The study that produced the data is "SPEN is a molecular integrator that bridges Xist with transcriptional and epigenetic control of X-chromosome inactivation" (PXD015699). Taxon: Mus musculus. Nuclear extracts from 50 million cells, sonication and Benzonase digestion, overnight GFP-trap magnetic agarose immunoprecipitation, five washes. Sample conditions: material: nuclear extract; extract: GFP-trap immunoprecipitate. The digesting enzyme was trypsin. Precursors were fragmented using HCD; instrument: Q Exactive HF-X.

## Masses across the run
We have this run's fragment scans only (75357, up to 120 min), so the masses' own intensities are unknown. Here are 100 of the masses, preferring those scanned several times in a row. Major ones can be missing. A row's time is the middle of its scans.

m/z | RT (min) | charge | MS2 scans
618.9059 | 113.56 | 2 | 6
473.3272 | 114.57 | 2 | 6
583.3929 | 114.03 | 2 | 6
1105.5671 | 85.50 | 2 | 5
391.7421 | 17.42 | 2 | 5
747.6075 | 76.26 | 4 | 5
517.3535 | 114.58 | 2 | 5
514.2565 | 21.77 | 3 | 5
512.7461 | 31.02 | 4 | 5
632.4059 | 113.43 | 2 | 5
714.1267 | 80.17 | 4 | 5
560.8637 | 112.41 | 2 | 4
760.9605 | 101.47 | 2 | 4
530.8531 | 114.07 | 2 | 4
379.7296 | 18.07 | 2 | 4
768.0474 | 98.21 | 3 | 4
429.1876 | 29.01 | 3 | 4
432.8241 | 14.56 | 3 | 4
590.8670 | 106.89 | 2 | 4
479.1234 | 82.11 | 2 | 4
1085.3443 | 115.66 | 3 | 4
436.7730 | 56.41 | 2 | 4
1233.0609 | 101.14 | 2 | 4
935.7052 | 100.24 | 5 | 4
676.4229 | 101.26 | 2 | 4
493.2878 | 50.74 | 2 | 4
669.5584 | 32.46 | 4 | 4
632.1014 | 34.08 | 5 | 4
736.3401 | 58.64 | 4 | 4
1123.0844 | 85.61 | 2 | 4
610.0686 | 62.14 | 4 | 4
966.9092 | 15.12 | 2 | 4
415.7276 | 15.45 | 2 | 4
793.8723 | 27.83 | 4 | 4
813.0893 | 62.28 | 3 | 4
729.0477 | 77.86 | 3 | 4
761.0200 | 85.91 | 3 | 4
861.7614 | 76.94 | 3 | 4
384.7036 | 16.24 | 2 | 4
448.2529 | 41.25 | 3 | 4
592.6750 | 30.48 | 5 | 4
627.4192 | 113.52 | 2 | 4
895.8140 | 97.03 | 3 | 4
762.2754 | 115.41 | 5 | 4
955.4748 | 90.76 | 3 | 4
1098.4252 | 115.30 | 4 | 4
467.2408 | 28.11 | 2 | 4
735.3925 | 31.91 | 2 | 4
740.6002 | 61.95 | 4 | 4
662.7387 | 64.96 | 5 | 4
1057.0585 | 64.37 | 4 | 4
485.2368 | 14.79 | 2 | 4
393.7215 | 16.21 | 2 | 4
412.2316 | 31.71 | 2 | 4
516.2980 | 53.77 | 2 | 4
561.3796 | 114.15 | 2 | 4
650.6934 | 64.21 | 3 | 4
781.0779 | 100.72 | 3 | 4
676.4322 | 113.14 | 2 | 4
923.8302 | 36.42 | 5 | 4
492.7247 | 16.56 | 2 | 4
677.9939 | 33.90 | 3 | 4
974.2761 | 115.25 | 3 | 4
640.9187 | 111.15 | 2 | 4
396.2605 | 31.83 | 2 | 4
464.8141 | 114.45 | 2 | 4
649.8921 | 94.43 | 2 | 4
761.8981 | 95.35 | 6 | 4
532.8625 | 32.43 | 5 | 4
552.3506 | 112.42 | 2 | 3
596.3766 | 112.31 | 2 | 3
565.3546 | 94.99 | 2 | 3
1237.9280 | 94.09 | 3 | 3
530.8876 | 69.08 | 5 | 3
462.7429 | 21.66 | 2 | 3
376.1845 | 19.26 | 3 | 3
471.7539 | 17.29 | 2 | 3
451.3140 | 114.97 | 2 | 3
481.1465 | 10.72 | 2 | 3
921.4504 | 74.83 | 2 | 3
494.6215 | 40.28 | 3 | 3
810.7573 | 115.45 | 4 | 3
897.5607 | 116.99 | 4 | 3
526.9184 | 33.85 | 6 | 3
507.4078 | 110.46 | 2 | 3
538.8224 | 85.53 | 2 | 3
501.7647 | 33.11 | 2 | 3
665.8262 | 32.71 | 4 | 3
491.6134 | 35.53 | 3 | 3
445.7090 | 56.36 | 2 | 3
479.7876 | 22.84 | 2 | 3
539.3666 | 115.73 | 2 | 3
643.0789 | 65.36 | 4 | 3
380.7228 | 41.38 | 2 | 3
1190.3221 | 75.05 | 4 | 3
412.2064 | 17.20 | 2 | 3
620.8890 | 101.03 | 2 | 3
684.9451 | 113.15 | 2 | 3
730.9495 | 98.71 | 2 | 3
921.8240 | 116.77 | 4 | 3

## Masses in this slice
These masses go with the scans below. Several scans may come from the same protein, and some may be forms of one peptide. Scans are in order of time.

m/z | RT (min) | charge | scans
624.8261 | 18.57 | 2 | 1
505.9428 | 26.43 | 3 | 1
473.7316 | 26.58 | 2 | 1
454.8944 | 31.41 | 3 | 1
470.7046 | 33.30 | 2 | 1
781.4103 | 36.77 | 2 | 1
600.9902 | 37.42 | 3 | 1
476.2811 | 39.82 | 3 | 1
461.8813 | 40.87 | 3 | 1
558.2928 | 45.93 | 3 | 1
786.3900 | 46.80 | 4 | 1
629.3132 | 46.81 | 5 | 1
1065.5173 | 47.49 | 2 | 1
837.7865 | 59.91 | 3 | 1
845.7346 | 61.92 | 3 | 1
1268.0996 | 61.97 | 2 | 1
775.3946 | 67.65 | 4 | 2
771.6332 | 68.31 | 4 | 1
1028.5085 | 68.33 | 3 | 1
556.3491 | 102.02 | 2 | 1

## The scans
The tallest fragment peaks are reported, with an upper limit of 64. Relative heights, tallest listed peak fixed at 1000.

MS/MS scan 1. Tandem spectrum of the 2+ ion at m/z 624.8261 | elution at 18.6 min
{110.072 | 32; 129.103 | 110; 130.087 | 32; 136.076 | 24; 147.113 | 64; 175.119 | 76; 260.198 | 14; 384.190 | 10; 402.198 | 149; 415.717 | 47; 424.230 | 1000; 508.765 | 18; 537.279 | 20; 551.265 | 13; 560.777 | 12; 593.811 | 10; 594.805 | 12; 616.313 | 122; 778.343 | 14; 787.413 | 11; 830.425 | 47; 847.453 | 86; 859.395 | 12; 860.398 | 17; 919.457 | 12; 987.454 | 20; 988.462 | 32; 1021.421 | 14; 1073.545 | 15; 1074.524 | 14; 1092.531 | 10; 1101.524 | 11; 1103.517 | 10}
Proposed peptide: KASDPGRFTNR
How sure: strong, 90%
Labelled peaks: 175.119: y1, 537.279: y4, 847.453: y7, 424.230: y7^2+, 560.777: y10^2+, 402.198: b4, 1074.524: b10, 830.425: y7-NH3, 415.717: y7-NH3^2+, 1103.517: y10-NH3, 384.190: b4-H2O, 616.313: p-NH3^2+

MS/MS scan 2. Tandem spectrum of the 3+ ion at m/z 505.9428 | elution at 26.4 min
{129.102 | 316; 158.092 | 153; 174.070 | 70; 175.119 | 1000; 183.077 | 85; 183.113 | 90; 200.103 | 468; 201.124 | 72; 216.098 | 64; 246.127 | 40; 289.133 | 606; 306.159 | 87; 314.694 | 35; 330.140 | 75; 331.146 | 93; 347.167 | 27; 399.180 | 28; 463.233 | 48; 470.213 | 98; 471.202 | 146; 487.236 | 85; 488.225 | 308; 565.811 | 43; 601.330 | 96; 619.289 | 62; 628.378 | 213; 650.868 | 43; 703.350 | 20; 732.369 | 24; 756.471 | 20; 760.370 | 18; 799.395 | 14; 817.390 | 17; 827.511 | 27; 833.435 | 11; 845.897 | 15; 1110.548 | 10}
Proposed peptide: NTVASSEAKPAATIR
How sure: very strong, 99%
Labelled peaks: 175.119: y1, 628.378: y6, 314.694: y6^2+, 756.471: y7, 827.511: y8, 565.811: y11^2+, 601.330: y12^2+, 650.868: y13^2+, 216.098: b2, 158.092: y1-NH3, 1110.548: b12-NH3

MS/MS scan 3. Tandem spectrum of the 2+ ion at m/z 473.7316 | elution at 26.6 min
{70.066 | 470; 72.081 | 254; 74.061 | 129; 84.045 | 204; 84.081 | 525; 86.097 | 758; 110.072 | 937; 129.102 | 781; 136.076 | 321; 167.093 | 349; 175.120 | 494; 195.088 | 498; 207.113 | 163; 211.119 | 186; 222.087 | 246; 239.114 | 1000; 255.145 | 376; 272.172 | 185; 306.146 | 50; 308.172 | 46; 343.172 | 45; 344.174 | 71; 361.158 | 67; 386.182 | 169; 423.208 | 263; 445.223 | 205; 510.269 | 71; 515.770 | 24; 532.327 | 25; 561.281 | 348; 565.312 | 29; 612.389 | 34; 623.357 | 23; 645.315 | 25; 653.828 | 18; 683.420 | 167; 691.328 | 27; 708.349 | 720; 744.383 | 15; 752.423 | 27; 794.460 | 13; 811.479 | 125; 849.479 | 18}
Proposed peptide: THFASMPR
How sure: very strong, 99%
Labelled peaks: 175.120: y1, 272.172: y2, 561.281: y5, 708.349: y6, 423.208: y7^2+, 239.114: b2, 386.182: b3, 255.145: y2-NH3, 691.328: y6-NH3, 74.061: a1, 211.119: a2, 306.146: internal FAS, 70.066: imm. P, 110.072: imm. H

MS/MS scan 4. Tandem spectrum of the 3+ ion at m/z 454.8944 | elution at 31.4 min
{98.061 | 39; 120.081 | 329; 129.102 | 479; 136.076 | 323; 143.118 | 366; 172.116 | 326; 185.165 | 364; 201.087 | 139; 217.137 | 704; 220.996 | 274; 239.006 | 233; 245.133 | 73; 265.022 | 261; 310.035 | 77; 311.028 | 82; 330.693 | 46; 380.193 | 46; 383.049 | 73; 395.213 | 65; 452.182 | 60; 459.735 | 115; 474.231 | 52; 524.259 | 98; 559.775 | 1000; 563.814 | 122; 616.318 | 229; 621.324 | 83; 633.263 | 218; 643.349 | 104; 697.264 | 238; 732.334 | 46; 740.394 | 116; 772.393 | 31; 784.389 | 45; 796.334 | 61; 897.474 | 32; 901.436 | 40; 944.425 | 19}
Proposed peptide: MIAEEESLRER
How sure: very strong, 99%
Labelled peaks: 330.693: y5^2+, 395.213: y6^2+, 459.735: y7^2+, 524.259: y8^2+, 559.775: y9^2+, 616.318: y10^2+, 245.133: b2, 643.349: y5-NH3, 772.393: y6-NH3, 901.436: y7-NH3, 217.137: a2

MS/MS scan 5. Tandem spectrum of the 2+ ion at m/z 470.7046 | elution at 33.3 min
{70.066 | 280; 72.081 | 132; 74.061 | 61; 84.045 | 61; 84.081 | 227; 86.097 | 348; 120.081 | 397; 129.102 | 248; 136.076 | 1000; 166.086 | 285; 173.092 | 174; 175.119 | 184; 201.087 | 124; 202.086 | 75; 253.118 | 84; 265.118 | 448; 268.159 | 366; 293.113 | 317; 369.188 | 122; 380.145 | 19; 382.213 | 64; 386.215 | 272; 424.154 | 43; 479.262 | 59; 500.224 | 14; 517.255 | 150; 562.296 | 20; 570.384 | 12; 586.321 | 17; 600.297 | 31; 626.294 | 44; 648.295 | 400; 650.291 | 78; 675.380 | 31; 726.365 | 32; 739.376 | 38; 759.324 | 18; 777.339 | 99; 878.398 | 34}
Proposed peptide: YEMMPNR
How sure: very strong, 99%
Labelled peaks: 175.119: y1, 386.215: y3, 517.255: y4, 648.295: y5, 777.339: y6, 293.113: b2, 424.154: b3, 369.188: y3-NH3, 500.224: y4-NH3, 759.324: y6-H2O, 265.118: a2, 70.066: imm. P, 84.045: imm. E-H2O, 136.076: imm. Y

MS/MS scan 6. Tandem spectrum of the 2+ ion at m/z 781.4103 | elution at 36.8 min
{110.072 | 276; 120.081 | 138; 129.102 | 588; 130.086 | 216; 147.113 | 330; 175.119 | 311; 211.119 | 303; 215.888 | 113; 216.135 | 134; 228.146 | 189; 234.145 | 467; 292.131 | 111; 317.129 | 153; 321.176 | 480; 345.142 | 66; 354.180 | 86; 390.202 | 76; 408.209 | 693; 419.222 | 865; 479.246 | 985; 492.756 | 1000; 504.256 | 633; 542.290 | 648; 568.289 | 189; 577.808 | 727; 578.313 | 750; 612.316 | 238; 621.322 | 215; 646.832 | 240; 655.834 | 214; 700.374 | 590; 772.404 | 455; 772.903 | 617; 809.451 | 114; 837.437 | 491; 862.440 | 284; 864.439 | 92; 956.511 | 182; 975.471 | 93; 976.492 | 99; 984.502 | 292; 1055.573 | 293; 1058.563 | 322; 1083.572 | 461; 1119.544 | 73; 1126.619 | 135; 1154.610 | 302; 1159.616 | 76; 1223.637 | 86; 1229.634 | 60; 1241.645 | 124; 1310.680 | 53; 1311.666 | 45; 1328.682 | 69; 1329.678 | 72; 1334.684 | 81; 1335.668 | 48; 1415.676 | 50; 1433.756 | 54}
Proposed peptide: ARFEPVHFVASSSK
How sure: very strong, 99%
Labelled peaks: 147.113: y1, 234.145: y2, 321.176: y3, 408.209: y4, 479.246: y5, 578.313: y6, 862.440: y8, 1058.563: y10, 1334.684: y12, 228.146: b2, 504.256: b4, 700.374: b6, 837.437: b7, 419.222: b7^2+, 984.502: b8, 492.756: b8^2+, 1083.572: b9, 542.290: b9^2+, 1154.610: b10, 577.808: b10^2+, 1241.645: b11, 621.322: b11^2+, 1328.682: b12, 129.102: y1-H2O, 130.086: y1-NH3, 216.135: y2-H2O, 390.202: y4-H2O, 211.119: b2-NH3, 1223.637: b11-H2O, 612.316: b11-H2O^2+, 655.834: b12-H2O^2+, 956.511: a8, 1055.573: a9, 1126.619: a10, 772.404: p-H2O^2+, 772.903: p-NH3^2+, 110.072: imm. H, 120.081: imm. F, 1329.678: b12 iso1

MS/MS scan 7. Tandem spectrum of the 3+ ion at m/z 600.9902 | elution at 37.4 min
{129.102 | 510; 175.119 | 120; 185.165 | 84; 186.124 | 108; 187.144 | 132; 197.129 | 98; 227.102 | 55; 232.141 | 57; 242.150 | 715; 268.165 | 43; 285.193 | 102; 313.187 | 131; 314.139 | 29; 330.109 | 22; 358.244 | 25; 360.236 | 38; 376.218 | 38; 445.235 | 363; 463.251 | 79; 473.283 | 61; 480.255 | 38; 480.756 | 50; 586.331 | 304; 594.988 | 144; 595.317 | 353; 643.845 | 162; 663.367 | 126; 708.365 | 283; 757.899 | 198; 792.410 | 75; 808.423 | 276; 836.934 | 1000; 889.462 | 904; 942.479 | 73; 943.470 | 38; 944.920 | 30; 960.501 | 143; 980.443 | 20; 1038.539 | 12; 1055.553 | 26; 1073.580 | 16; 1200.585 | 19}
Proposed peptide: KGTVEDVISRNEIQGR
How sure: very strong, 99%
Labelled peaks: 175.119: y1, 232.141: y2, 473.283: y4, 480.255: y8^2+, 586.331: y10^2+, 643.845: y11^2+, 708.365: y12^2+, 757.899: y13^2+, 808.423: y14^2+, 836.934: y15^2+, 186.124: b2, 942.479: y8-NH3, 1055.553: y9-NH3, 594.988: p-H2O^3+, 595.317: p-NH3^3+, 242.150: internal IQ

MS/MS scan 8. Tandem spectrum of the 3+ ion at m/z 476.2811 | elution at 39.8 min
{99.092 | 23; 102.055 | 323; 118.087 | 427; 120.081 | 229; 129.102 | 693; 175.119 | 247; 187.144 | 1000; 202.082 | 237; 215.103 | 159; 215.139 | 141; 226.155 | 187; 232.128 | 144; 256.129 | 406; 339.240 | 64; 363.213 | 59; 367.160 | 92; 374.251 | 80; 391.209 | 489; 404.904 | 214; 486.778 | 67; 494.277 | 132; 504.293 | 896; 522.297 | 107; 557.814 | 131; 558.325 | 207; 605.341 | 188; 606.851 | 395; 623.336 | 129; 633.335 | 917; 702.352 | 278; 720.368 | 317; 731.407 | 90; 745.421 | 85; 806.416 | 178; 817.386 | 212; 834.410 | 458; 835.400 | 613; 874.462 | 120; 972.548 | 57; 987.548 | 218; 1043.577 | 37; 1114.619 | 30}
Proposed peptide: TLPKLEEELKAR
How sure: very strong, 99%
Labelled peaks: 175.119: y1, 374.251: y3, 745.421: y6, 874.462: y7, 987.548: y8, 494.277: y8^2+, 558.325: y9^2+, 606.851: y10^2+, 404.904: y10^3+, 215.139: b2, 187.144: a2, 339.240: internal LPK, 102.055: imm. E
Probable co-eluting peptide: RSFIESNV, 2+, precursor 476.25. Ions: 118.087: y1, 232.128: y2, 391.209: b3, 504.293: b4, 633.335: b5, 720.368: b6, 834.410: b7

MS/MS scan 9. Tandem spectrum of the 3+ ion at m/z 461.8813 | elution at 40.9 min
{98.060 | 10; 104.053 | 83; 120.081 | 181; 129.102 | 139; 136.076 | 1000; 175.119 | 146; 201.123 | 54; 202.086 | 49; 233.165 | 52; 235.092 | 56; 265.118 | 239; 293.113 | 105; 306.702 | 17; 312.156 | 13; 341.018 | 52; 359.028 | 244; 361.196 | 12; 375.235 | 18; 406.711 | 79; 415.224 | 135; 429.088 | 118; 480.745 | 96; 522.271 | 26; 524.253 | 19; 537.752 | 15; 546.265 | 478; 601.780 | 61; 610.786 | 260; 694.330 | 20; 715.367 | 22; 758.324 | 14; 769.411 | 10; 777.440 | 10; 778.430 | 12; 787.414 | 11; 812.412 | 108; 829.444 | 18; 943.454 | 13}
Compared with scan 5, this peptide measures about 443.23 Da heavier. The peaks in common include scan 5's b2 and y1. Shifted by that mass: scan 5's y3 to 829.444 (y6 here).
Proposed peptide: YEMMPNRTWR
How sure: very strong, 99%
Labelled peaks: 175.119: y1, 361.196: y2, 829.444: y6, 415.224: y6^2+, 480.745: y7^2+, 546.265: y8^2+, 610.786: y9^2+, 293.113: b2, 715.367: y5-NH3, 812.412: y6-NH3, 406.711: y6-NH3^2+, 943.454: y7-NH3, 537.752: y8-NH3^2+, 601.780: y9-H2O^2+, 265.118: a2, 104.053: imm. M, 136.076: imm. Y

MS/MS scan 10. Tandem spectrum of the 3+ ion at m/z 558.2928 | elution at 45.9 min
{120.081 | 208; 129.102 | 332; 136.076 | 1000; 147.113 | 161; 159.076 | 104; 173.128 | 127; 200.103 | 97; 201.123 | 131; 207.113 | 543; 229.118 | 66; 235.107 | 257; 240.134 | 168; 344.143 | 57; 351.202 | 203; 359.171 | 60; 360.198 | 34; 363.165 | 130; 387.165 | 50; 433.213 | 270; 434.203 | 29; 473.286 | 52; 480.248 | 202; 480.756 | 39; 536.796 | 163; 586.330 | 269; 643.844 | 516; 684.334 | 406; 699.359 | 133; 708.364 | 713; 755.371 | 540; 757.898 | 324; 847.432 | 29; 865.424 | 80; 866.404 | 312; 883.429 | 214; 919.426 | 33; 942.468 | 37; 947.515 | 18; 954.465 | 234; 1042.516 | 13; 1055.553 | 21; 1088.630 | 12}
Against scan 7, this peptide measures about 128.09 Da lighter. Shared peaks include that scan's y4, y10^2+, y11^2+, y12^2+ and y13^2+.
Proposed peptide: GTVEDVISRNEIQGR
How sure: very strong, 99%
Labelled peaks: 360.198: y3, 473.286: y4, 536.796: y9^2+, 586.330: y10^2+, 643.844: y11^2+, 708.364: y12^2+, 757.898: y13^2+, 159.076: b2, 942.468: y8-NH3, 1055.553: y9-NH3, 699.359: y12-H2O^2+, 240.134: b3-H2O, 344.143: internal VED

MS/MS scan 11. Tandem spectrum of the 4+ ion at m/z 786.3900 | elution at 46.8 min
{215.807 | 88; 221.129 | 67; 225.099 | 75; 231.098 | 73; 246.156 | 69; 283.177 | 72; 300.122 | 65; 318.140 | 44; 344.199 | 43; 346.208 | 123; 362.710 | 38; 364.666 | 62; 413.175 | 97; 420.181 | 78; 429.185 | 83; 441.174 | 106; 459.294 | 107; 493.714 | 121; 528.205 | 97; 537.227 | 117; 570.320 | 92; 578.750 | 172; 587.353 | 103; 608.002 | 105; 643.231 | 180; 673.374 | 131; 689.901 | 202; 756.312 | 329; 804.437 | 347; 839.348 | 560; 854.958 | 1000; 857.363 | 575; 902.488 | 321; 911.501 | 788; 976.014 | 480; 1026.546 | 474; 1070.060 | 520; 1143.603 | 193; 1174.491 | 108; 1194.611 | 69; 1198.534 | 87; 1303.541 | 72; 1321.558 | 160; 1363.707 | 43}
Proposed peptide: SESHSDLTFSTELTNDERKQIHQIAQK
How sure: very strong, 99%
Labelled peaks: 346.208: y3, 459.294: y4, 587.353: y5, 362.710: y6^2+, 689.901: y11^2+, 804.437: y13^2+, 854.958: y14^2+, 911.501: y15^2+, 608.002: y15^3+, 976.014: y16^2+, 1026.546: y17^2+, 1070.060: y18^2+, 1143.603: y19^2+, 441.174: b4, 528.205: b5, 643.231: b6, 756.312: b7, 857.363: b8, 429.185: b8^2+, 1321.558: b12, 570.320: y5-NH3, 902.488: y15-H2O^2+, 839.348: b8-H2O, 420.181: b8-H2O^2+, 493.714: b9-H2O^2+, 537.227: b10-H2O^2+, 1174.491: b11-H2O, 1303.541: b12-H2O, 413.175: a4, 225.099: internal SH, 231.098: internal TE

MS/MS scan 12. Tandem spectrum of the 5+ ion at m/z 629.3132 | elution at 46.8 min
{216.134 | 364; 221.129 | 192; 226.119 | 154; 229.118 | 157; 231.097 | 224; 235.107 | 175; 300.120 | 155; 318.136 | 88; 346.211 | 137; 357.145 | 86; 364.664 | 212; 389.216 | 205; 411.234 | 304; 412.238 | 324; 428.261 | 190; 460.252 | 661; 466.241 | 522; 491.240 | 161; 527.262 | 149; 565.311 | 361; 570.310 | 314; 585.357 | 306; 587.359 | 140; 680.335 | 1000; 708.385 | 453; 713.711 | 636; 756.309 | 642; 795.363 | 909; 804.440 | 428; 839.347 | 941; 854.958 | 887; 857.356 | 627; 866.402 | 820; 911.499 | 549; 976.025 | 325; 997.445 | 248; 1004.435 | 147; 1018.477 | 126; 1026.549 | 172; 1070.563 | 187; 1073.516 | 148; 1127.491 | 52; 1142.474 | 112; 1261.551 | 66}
The same neutral mass as scan 11, in a different charge state and at about the same time. The peaks in common include that scan's b8, y3, y5, y13^2+, y14^2+, y15^2+, y16^2+ and y17^2+.
Proposed peptide: SESHSDLTFSTELTNDERKQIHQIAQK
How sure: strong, 90%
Labelled peaks: 346.211: y3, 587.359: y5, 804.440: y13^2+, 854.958: y14^2+, 570.310: y14^3+, 911.499: y15^2+, 976.025: y16^2+, 1026.549: y17^2+, 713.711: y18^3+, 756.309: b7, 857.356: b8, 1004.435: b9, 839.347: b8-H2O

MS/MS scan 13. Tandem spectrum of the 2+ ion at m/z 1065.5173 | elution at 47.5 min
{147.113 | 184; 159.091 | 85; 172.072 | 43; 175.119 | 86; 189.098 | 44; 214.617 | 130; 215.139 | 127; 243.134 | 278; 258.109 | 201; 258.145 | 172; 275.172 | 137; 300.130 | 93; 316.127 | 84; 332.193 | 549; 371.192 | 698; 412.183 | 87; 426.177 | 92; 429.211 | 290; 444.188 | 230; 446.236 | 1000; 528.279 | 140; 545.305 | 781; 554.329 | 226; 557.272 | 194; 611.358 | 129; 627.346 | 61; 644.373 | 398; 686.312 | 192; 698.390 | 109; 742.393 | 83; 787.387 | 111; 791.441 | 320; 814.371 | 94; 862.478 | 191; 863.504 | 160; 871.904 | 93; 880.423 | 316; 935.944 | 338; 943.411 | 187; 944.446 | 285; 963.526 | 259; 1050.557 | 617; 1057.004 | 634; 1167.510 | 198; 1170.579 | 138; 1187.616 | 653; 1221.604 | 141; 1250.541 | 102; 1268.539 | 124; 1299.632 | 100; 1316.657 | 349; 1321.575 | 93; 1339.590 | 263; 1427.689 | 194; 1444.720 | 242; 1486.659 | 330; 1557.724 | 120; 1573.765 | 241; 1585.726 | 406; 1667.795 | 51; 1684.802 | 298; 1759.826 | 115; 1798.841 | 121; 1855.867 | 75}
Proposed peptide: IEQWEQEHSTAFVVNGQK
How sure: very strong, 99%
Labelled peaks: 147.113: y1, 275.172: y2, 332.193: y3, 446.236: y4, 545.305: y5, 644.373: y6, 791.441: y7, 862.478: y8, 963.526: y9, 1050.557: y10, 1187.616: y11, 1316.657: y12, 1444.720: y13, 1573.765: y14, 787.387: y14^2+, 1759.826: y15, 880.423: y15^2+, 944.446: y16^2+, 243.134: b2, 371.192: b3, 557.272: b4, 686.312: b5, 814.371: b6, 943.411: b7, 1167.510: b9, 1339.590: b11, 1486.659: b12, 1585.726: b13, 1684.802: b14, 1798.841: b15, 1855.867: b16, 258.145: y2-NH3, 429.211: y4-NH3, 528.279: y5-NH3, 627.346: y6-NH3, 1299.632: y12-NH3, 1427.689: y13-NH3, 871.904: y15-NH3^2+, 935.944: y16-NH3^2+, 1250.541: b10-H2O, 1321.575: b11-H2O, 215.139: a2, 1557.724: a13, 1057.004: p-NH3^2+, 172.072: internal NG, 258.109: internal EQ, 300.130: internal NGQ, 316.127: internal WE, 426.177: internal EQW-H2O, 444.188: internal EQW, 159.091: imm. W

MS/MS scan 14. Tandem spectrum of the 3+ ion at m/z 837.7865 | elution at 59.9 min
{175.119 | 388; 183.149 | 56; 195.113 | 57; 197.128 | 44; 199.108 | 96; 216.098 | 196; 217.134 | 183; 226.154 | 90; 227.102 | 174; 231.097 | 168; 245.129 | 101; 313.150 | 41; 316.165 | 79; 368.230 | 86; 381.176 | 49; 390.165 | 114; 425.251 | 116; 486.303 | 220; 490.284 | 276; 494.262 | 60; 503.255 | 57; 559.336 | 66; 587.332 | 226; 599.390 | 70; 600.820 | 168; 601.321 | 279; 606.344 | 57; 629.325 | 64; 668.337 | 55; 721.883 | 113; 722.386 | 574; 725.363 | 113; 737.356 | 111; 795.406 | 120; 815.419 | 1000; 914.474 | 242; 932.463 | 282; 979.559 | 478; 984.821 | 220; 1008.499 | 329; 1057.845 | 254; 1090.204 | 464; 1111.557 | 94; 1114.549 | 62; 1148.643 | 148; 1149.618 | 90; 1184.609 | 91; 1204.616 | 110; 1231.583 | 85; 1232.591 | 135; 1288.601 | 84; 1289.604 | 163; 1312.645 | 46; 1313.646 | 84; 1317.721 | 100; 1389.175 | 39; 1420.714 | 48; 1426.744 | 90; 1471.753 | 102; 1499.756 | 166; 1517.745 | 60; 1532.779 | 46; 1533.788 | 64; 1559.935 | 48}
Proposed peptide: TNPEYIYAPLKEIPPADIPKNK
How sure: strong, 90%
Labelled peaks: 486.303: y4, 599.390: y5, 979.559: y9, 490.284: y9^2+, 1559.935: y14, 1148.643: y20^2+, 216.098: b2, 313.150: b3, 1532.779: b13, 815.419: b14^2+, 381.176: internal PPAD, 390.165: internal PEY, 494.262: internal PPADI, 737.356: internal PEYIYA, 1533.788: b13 iso1

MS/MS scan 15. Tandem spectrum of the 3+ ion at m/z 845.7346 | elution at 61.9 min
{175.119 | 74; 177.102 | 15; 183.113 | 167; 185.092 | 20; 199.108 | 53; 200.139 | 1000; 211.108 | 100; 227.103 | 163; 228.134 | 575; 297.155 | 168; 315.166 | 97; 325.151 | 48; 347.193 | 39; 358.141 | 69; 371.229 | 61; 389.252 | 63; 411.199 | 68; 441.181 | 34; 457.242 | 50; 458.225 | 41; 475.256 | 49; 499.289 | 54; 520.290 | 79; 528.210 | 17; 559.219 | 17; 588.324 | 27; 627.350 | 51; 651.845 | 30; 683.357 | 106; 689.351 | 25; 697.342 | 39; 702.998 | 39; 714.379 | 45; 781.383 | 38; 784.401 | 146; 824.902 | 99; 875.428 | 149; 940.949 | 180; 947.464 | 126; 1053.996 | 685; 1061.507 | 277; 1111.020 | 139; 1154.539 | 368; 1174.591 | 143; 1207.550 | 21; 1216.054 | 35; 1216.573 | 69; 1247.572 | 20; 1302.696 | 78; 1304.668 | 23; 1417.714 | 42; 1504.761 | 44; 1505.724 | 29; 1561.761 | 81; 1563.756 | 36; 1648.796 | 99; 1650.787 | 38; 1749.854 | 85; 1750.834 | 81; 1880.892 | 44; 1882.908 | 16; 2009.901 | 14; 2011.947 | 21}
Proposed peptide: NLSNPEMTSGSDKINYTYMLTR
How sure: very strong, 99%
Labelled peaks: 175.119: y1, 389.252: y3, 520.290: y4, 683.357: y5, 784.401: y6, 947.464: y7, 1061.507: y8, 1174.591: y9, 1302.696: y10, 651.845: y10^2+, 1417.714: y11, 1504.761: y12, 1561.761: y13, 781.383: y13^2+, 1648.796: y14, 824.902: y14^2+, 1749.854: y15, 875.428: y15^2+, 1880.892: y16, 940.949: y16^2+, 1053.996: y18^2+, 1111.020: y19^2+, 1154.539: y20^2+, 228.134: b2, 315.166: b3, 211.108: b2-NH3, 297.155: b3-H2O, 411.199: b4-H2O, 200.139: a2, 199.108: internal PE-CO, 227.103: internal PE, 358.141: internal PEM, 559.219: internal YTYM

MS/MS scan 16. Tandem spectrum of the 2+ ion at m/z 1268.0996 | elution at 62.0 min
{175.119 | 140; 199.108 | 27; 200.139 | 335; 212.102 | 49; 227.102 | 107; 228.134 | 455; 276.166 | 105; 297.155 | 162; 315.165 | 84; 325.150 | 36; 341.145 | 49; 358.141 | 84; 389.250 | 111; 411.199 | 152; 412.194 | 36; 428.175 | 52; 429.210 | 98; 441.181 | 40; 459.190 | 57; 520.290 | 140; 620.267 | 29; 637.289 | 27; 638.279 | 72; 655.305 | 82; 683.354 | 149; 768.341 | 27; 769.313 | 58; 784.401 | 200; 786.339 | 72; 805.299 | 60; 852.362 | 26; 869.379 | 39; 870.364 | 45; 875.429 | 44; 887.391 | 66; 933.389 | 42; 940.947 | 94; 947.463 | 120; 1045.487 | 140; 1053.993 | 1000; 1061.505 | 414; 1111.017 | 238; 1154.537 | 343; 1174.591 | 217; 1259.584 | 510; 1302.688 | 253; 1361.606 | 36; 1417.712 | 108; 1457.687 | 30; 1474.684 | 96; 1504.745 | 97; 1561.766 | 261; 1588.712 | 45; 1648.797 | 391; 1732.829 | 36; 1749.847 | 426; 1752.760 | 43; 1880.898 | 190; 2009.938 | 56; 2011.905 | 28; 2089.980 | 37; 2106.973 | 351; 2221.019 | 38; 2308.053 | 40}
The same neutral mass as scan 15, in a different charge state and at about the same time. The peaks in common include scan 15's y14, y15, y15^2+, y16, y16^2+, y18^2+, y19^2+ and y20^2+.
Proposed peptide: NLSNPEMTSGSDKINYTYMLTR
How sure: very strong, 99%
Labelled peaks: 175.119: y1, 276.166: y2, 389.250: y3, 520.290: y4, 683.354: y5, 784.401: y6, 947.463: y7, 1061.505: y8, 1174.591: y9, 1302.688: y10, 1417.712: y11, 1504.745: y12, 1561.766: y13, 1648.797: y14, 1749.847: y15, 875.429: y15^2+, 1880.898: y16, 940.947: y16^2+, 2009.938: y17, 2106.973: y18, 1053.993: y18^2+, 2221.019: y19, 1111.017: y19^2+, 2308.053: y20, 1154.537: y20^2+, 228.134: b2, 315.165: b3, 429.210: b4, 655.305: b6, 786.339: b7, 887.391: b8, 1361.606: b13, 1474.684: b14, 1588.712: b15, 1732.829: y15-NH3, 1045.487: y18-NH3^2+, 297.155: b3-H2O, 411.199: b4-H2O, 637.289: b6-H2O, 638.279: b6-NH3, 769.313: b7-NH3, 869.379: b8-H2O, 870.364: b8-NH3, 200.139: a2, 1259.584: p-NH3^2+, 199.108: internal PE-CO, 212.102: internal NP, 227.102: internal PE, 341.145: internal NPE, 358.141: internal PEM, 428.175: internal SNPE, 459.190: internal PEMT

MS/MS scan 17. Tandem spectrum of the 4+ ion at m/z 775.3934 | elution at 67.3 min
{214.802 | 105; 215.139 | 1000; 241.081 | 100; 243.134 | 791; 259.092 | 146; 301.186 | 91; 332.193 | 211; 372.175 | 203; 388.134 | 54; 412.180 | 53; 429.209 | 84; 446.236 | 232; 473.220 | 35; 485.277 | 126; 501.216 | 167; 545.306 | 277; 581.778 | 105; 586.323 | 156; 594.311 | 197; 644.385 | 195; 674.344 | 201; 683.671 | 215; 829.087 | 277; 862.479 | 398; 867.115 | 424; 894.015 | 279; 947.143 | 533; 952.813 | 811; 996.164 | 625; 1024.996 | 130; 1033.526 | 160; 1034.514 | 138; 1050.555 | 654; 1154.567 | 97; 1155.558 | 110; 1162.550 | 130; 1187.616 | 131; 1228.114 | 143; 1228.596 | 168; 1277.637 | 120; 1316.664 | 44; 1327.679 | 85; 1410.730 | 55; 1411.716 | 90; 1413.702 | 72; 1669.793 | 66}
Relative to scan 13, the neutral mass is about 968.52 Da heavier. Shared peaks include that scan's y3, y4, y5, y6, y8, y10, y11 and y12.
Proposed peptide: LEEELKARIEQWEQEHSTAFVVNGQK
How sure: very strong, 99%
Labelled peaks: 332.193: y3, 446.236: y4, 545.306: y5, 644.385: y6, 862.479: y8, 1050.555: y10, 1187.616: y11, 594.311: y11^2+, 1316.664: y12, 829.087: y21^3+, 952.813: y24^3+, 243.134: b2, 372.175: b3, 501.216: b4, 485.277: b8^2+, 1024.996: b16^2+, 683.671: b16^3+, 1154.567: b19^2+, 1228.114: b20^2+, 1277.637: b21^2+, 429.209: y4-NH3, 1033.526: y10-NH3, 215.139: a2, 473.220: a4, 241.081: internal EE-H2O, 259.092: internal EE, 388.134: internal EEE

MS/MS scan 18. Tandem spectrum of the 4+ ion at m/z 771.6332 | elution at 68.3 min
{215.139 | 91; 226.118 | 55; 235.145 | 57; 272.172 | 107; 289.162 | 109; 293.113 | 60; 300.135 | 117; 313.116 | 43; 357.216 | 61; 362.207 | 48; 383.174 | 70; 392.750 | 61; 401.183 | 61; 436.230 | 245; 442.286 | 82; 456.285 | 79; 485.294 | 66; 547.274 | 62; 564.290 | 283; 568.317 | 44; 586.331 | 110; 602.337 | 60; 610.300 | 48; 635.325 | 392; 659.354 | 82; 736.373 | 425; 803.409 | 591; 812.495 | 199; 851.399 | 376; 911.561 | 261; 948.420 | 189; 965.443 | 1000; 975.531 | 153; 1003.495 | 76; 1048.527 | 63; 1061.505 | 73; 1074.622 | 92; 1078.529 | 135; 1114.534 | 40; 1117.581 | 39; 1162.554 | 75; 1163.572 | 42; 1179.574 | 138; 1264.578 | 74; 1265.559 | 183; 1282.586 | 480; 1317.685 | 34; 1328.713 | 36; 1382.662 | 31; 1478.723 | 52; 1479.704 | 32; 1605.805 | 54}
Proposed peptide: KDIKDLVVYENSSNPVCTLNDTAQFNR
How sure: very strong, 99%
Labelled peaks: 289.162: y2, 436.230: y3, 564.290: y4, 635.325: y5, 736.373: y6, 851.399: y7, 965.443: y8, 1078.529: y9, 1179.574: y10, 1282.586: y11, 1478.723: y13, 357.216: b3, 812.495: b7, 911.561: b8, 456.285: b8^2+, 1074.622: b9, 602.337: b10^2+, 659.354: b11^2+, 1605.805: b14, 803.409: b14^2+, 1003.495: b18^2+, 948.420: y8-NH3, 1061.505: y9-NH3, 1162.554: y10-NH3, 1264.578: y11-H2O, 1265.559: y11-NH3, 226.118: b2-H2O, 215.139: internal TL, 293.113: internal YE, 300.135: internal PVC, 362.207: internal VVY, 401.183: internal PVCT

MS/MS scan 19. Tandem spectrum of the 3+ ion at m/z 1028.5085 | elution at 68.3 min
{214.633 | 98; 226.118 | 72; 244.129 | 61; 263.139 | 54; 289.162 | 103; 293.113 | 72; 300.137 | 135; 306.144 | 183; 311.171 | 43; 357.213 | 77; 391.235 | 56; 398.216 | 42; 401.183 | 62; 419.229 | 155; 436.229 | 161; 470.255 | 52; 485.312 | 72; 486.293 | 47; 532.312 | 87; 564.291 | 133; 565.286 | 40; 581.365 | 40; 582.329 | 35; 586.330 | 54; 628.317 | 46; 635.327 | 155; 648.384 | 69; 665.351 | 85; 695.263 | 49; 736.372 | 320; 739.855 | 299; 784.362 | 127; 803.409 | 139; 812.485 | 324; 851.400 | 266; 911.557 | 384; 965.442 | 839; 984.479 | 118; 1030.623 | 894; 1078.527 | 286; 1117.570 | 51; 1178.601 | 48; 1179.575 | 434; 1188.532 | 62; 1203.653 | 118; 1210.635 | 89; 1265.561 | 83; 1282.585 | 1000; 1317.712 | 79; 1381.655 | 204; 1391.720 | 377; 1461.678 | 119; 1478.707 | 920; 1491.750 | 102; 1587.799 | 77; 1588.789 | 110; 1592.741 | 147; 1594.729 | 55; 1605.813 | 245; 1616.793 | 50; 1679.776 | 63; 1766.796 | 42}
Same neutral mass as scan 18, in a different charge state and at about the same time. The peaks in common include that scan's y5, y6, y7, y8, y9, y10, y11 and y13.
Proposed peptide: KDIKDLVVYENSSNPVCTLNDTAQFNR
How sure: very strong, 99%
Labelled peaks: 289.162: y2, 436.229: y3, 564.291: y4, 635.327: y5, 736.372: y6, 851.400: y7, 965.442: y8, 1078.527: y9, 1179.575: y10, 1282.585: y11, 1381.655: y12, 1478.707: y13, 739.855: y13^2+, 1592.741: y14, 1679.776: y15, 1766.796: y16, 244.129: b2, 357.213: b3, 485.312: b4, 812.485: b7, 911.557: b8, 1203.653: b10, 1317.712: b11, 1605.813: b14, 803.409: b14^2+, 1265.561: y11-NH3, 1461.678: y13-NH3, 226.118: b2-H2O, 582.329: b5-H2O, 1587.799: b14-H2O, 1588.789: b14-NH3, 263.139: internal VY, 293.113: internal YE, 300.137: internal PVC, 311.171: internal NPV, 401.183: internal PVCT

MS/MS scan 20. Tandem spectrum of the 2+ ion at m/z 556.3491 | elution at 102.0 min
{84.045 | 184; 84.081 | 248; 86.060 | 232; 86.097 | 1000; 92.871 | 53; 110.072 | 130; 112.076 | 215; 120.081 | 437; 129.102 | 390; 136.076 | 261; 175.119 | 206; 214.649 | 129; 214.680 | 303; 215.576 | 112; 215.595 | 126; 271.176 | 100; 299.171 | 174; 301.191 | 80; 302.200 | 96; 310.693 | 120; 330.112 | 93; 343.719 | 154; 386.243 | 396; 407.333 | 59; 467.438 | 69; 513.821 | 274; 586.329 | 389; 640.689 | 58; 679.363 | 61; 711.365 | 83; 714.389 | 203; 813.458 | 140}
Proposed peptide: no reliable match

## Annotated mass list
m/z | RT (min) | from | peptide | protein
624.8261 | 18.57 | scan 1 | KASDPGRFTNR | Prc1
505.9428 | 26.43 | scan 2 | NTVASSEAKPAATIR | Nfrkb
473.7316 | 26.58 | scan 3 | THFASMPR | Nkrf
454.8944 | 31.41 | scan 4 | MIAEEESLRER | Prc1
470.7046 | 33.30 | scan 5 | YEMMPNR | Nkrf
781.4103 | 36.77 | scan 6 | ARFEPVHFVASSSK | Nkrf
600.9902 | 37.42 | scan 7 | KGTVEDVISRNEIQGR | Nkrf
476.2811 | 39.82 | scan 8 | TLPKLEEELKAR | Prc1
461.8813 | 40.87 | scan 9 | YEMMPNRTWR | Nkrf
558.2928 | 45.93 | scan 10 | GTVEDVISRNEIQGR | Nkrf
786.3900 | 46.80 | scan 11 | SESHSDLTFSTELTNDERKQIHQIAQK | Nkrf
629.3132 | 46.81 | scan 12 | SESHSDLTFSTELTNDERKQIHQIAQK | Nkrf
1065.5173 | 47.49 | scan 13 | IEQWEQEHSTAFVVNGQK | Prc1
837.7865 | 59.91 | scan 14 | TNPEYIYAPLKEIPPADIPKNK | Nkrf
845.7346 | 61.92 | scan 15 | NLSNPEMTSGSDKINYTYMLTR | Nkrf
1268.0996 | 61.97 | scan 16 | NLSNPEMTSGSDKINYTYMLTR | Nkrf
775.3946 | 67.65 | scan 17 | LEEELKARIEQWEQEHSTAFVVNGQK | Prc1
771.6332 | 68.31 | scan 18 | KDIKDLVVYENSSNPVCTLNDTAQFNR | Nkrf
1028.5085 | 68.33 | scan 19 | KDIKDLVVYENSSNPVCTLNDTAQFNR | Nkrf
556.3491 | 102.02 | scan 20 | not assigned | -

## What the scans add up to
- Scans 1, 4, 8, 13 and 17: 5 peptides of Protein regulator of cytokinesis 1 (Prc1, Q99K43). These scans cover residues 54-64, 371-381 and 398-427 of its 603 residues.
- Scans 3, 5, 6, 7, 9, 10, 11, 12, 14, 15, 16, 18 and 19: 10 peptides of NF-kappa-B-repressing factor (Nkrf, Q8BY02). These scans cover residues 55-68, 87-94, 184-205, 212-233, 368-377, 437-463, 524-539 and 616-642 of its 690 residues.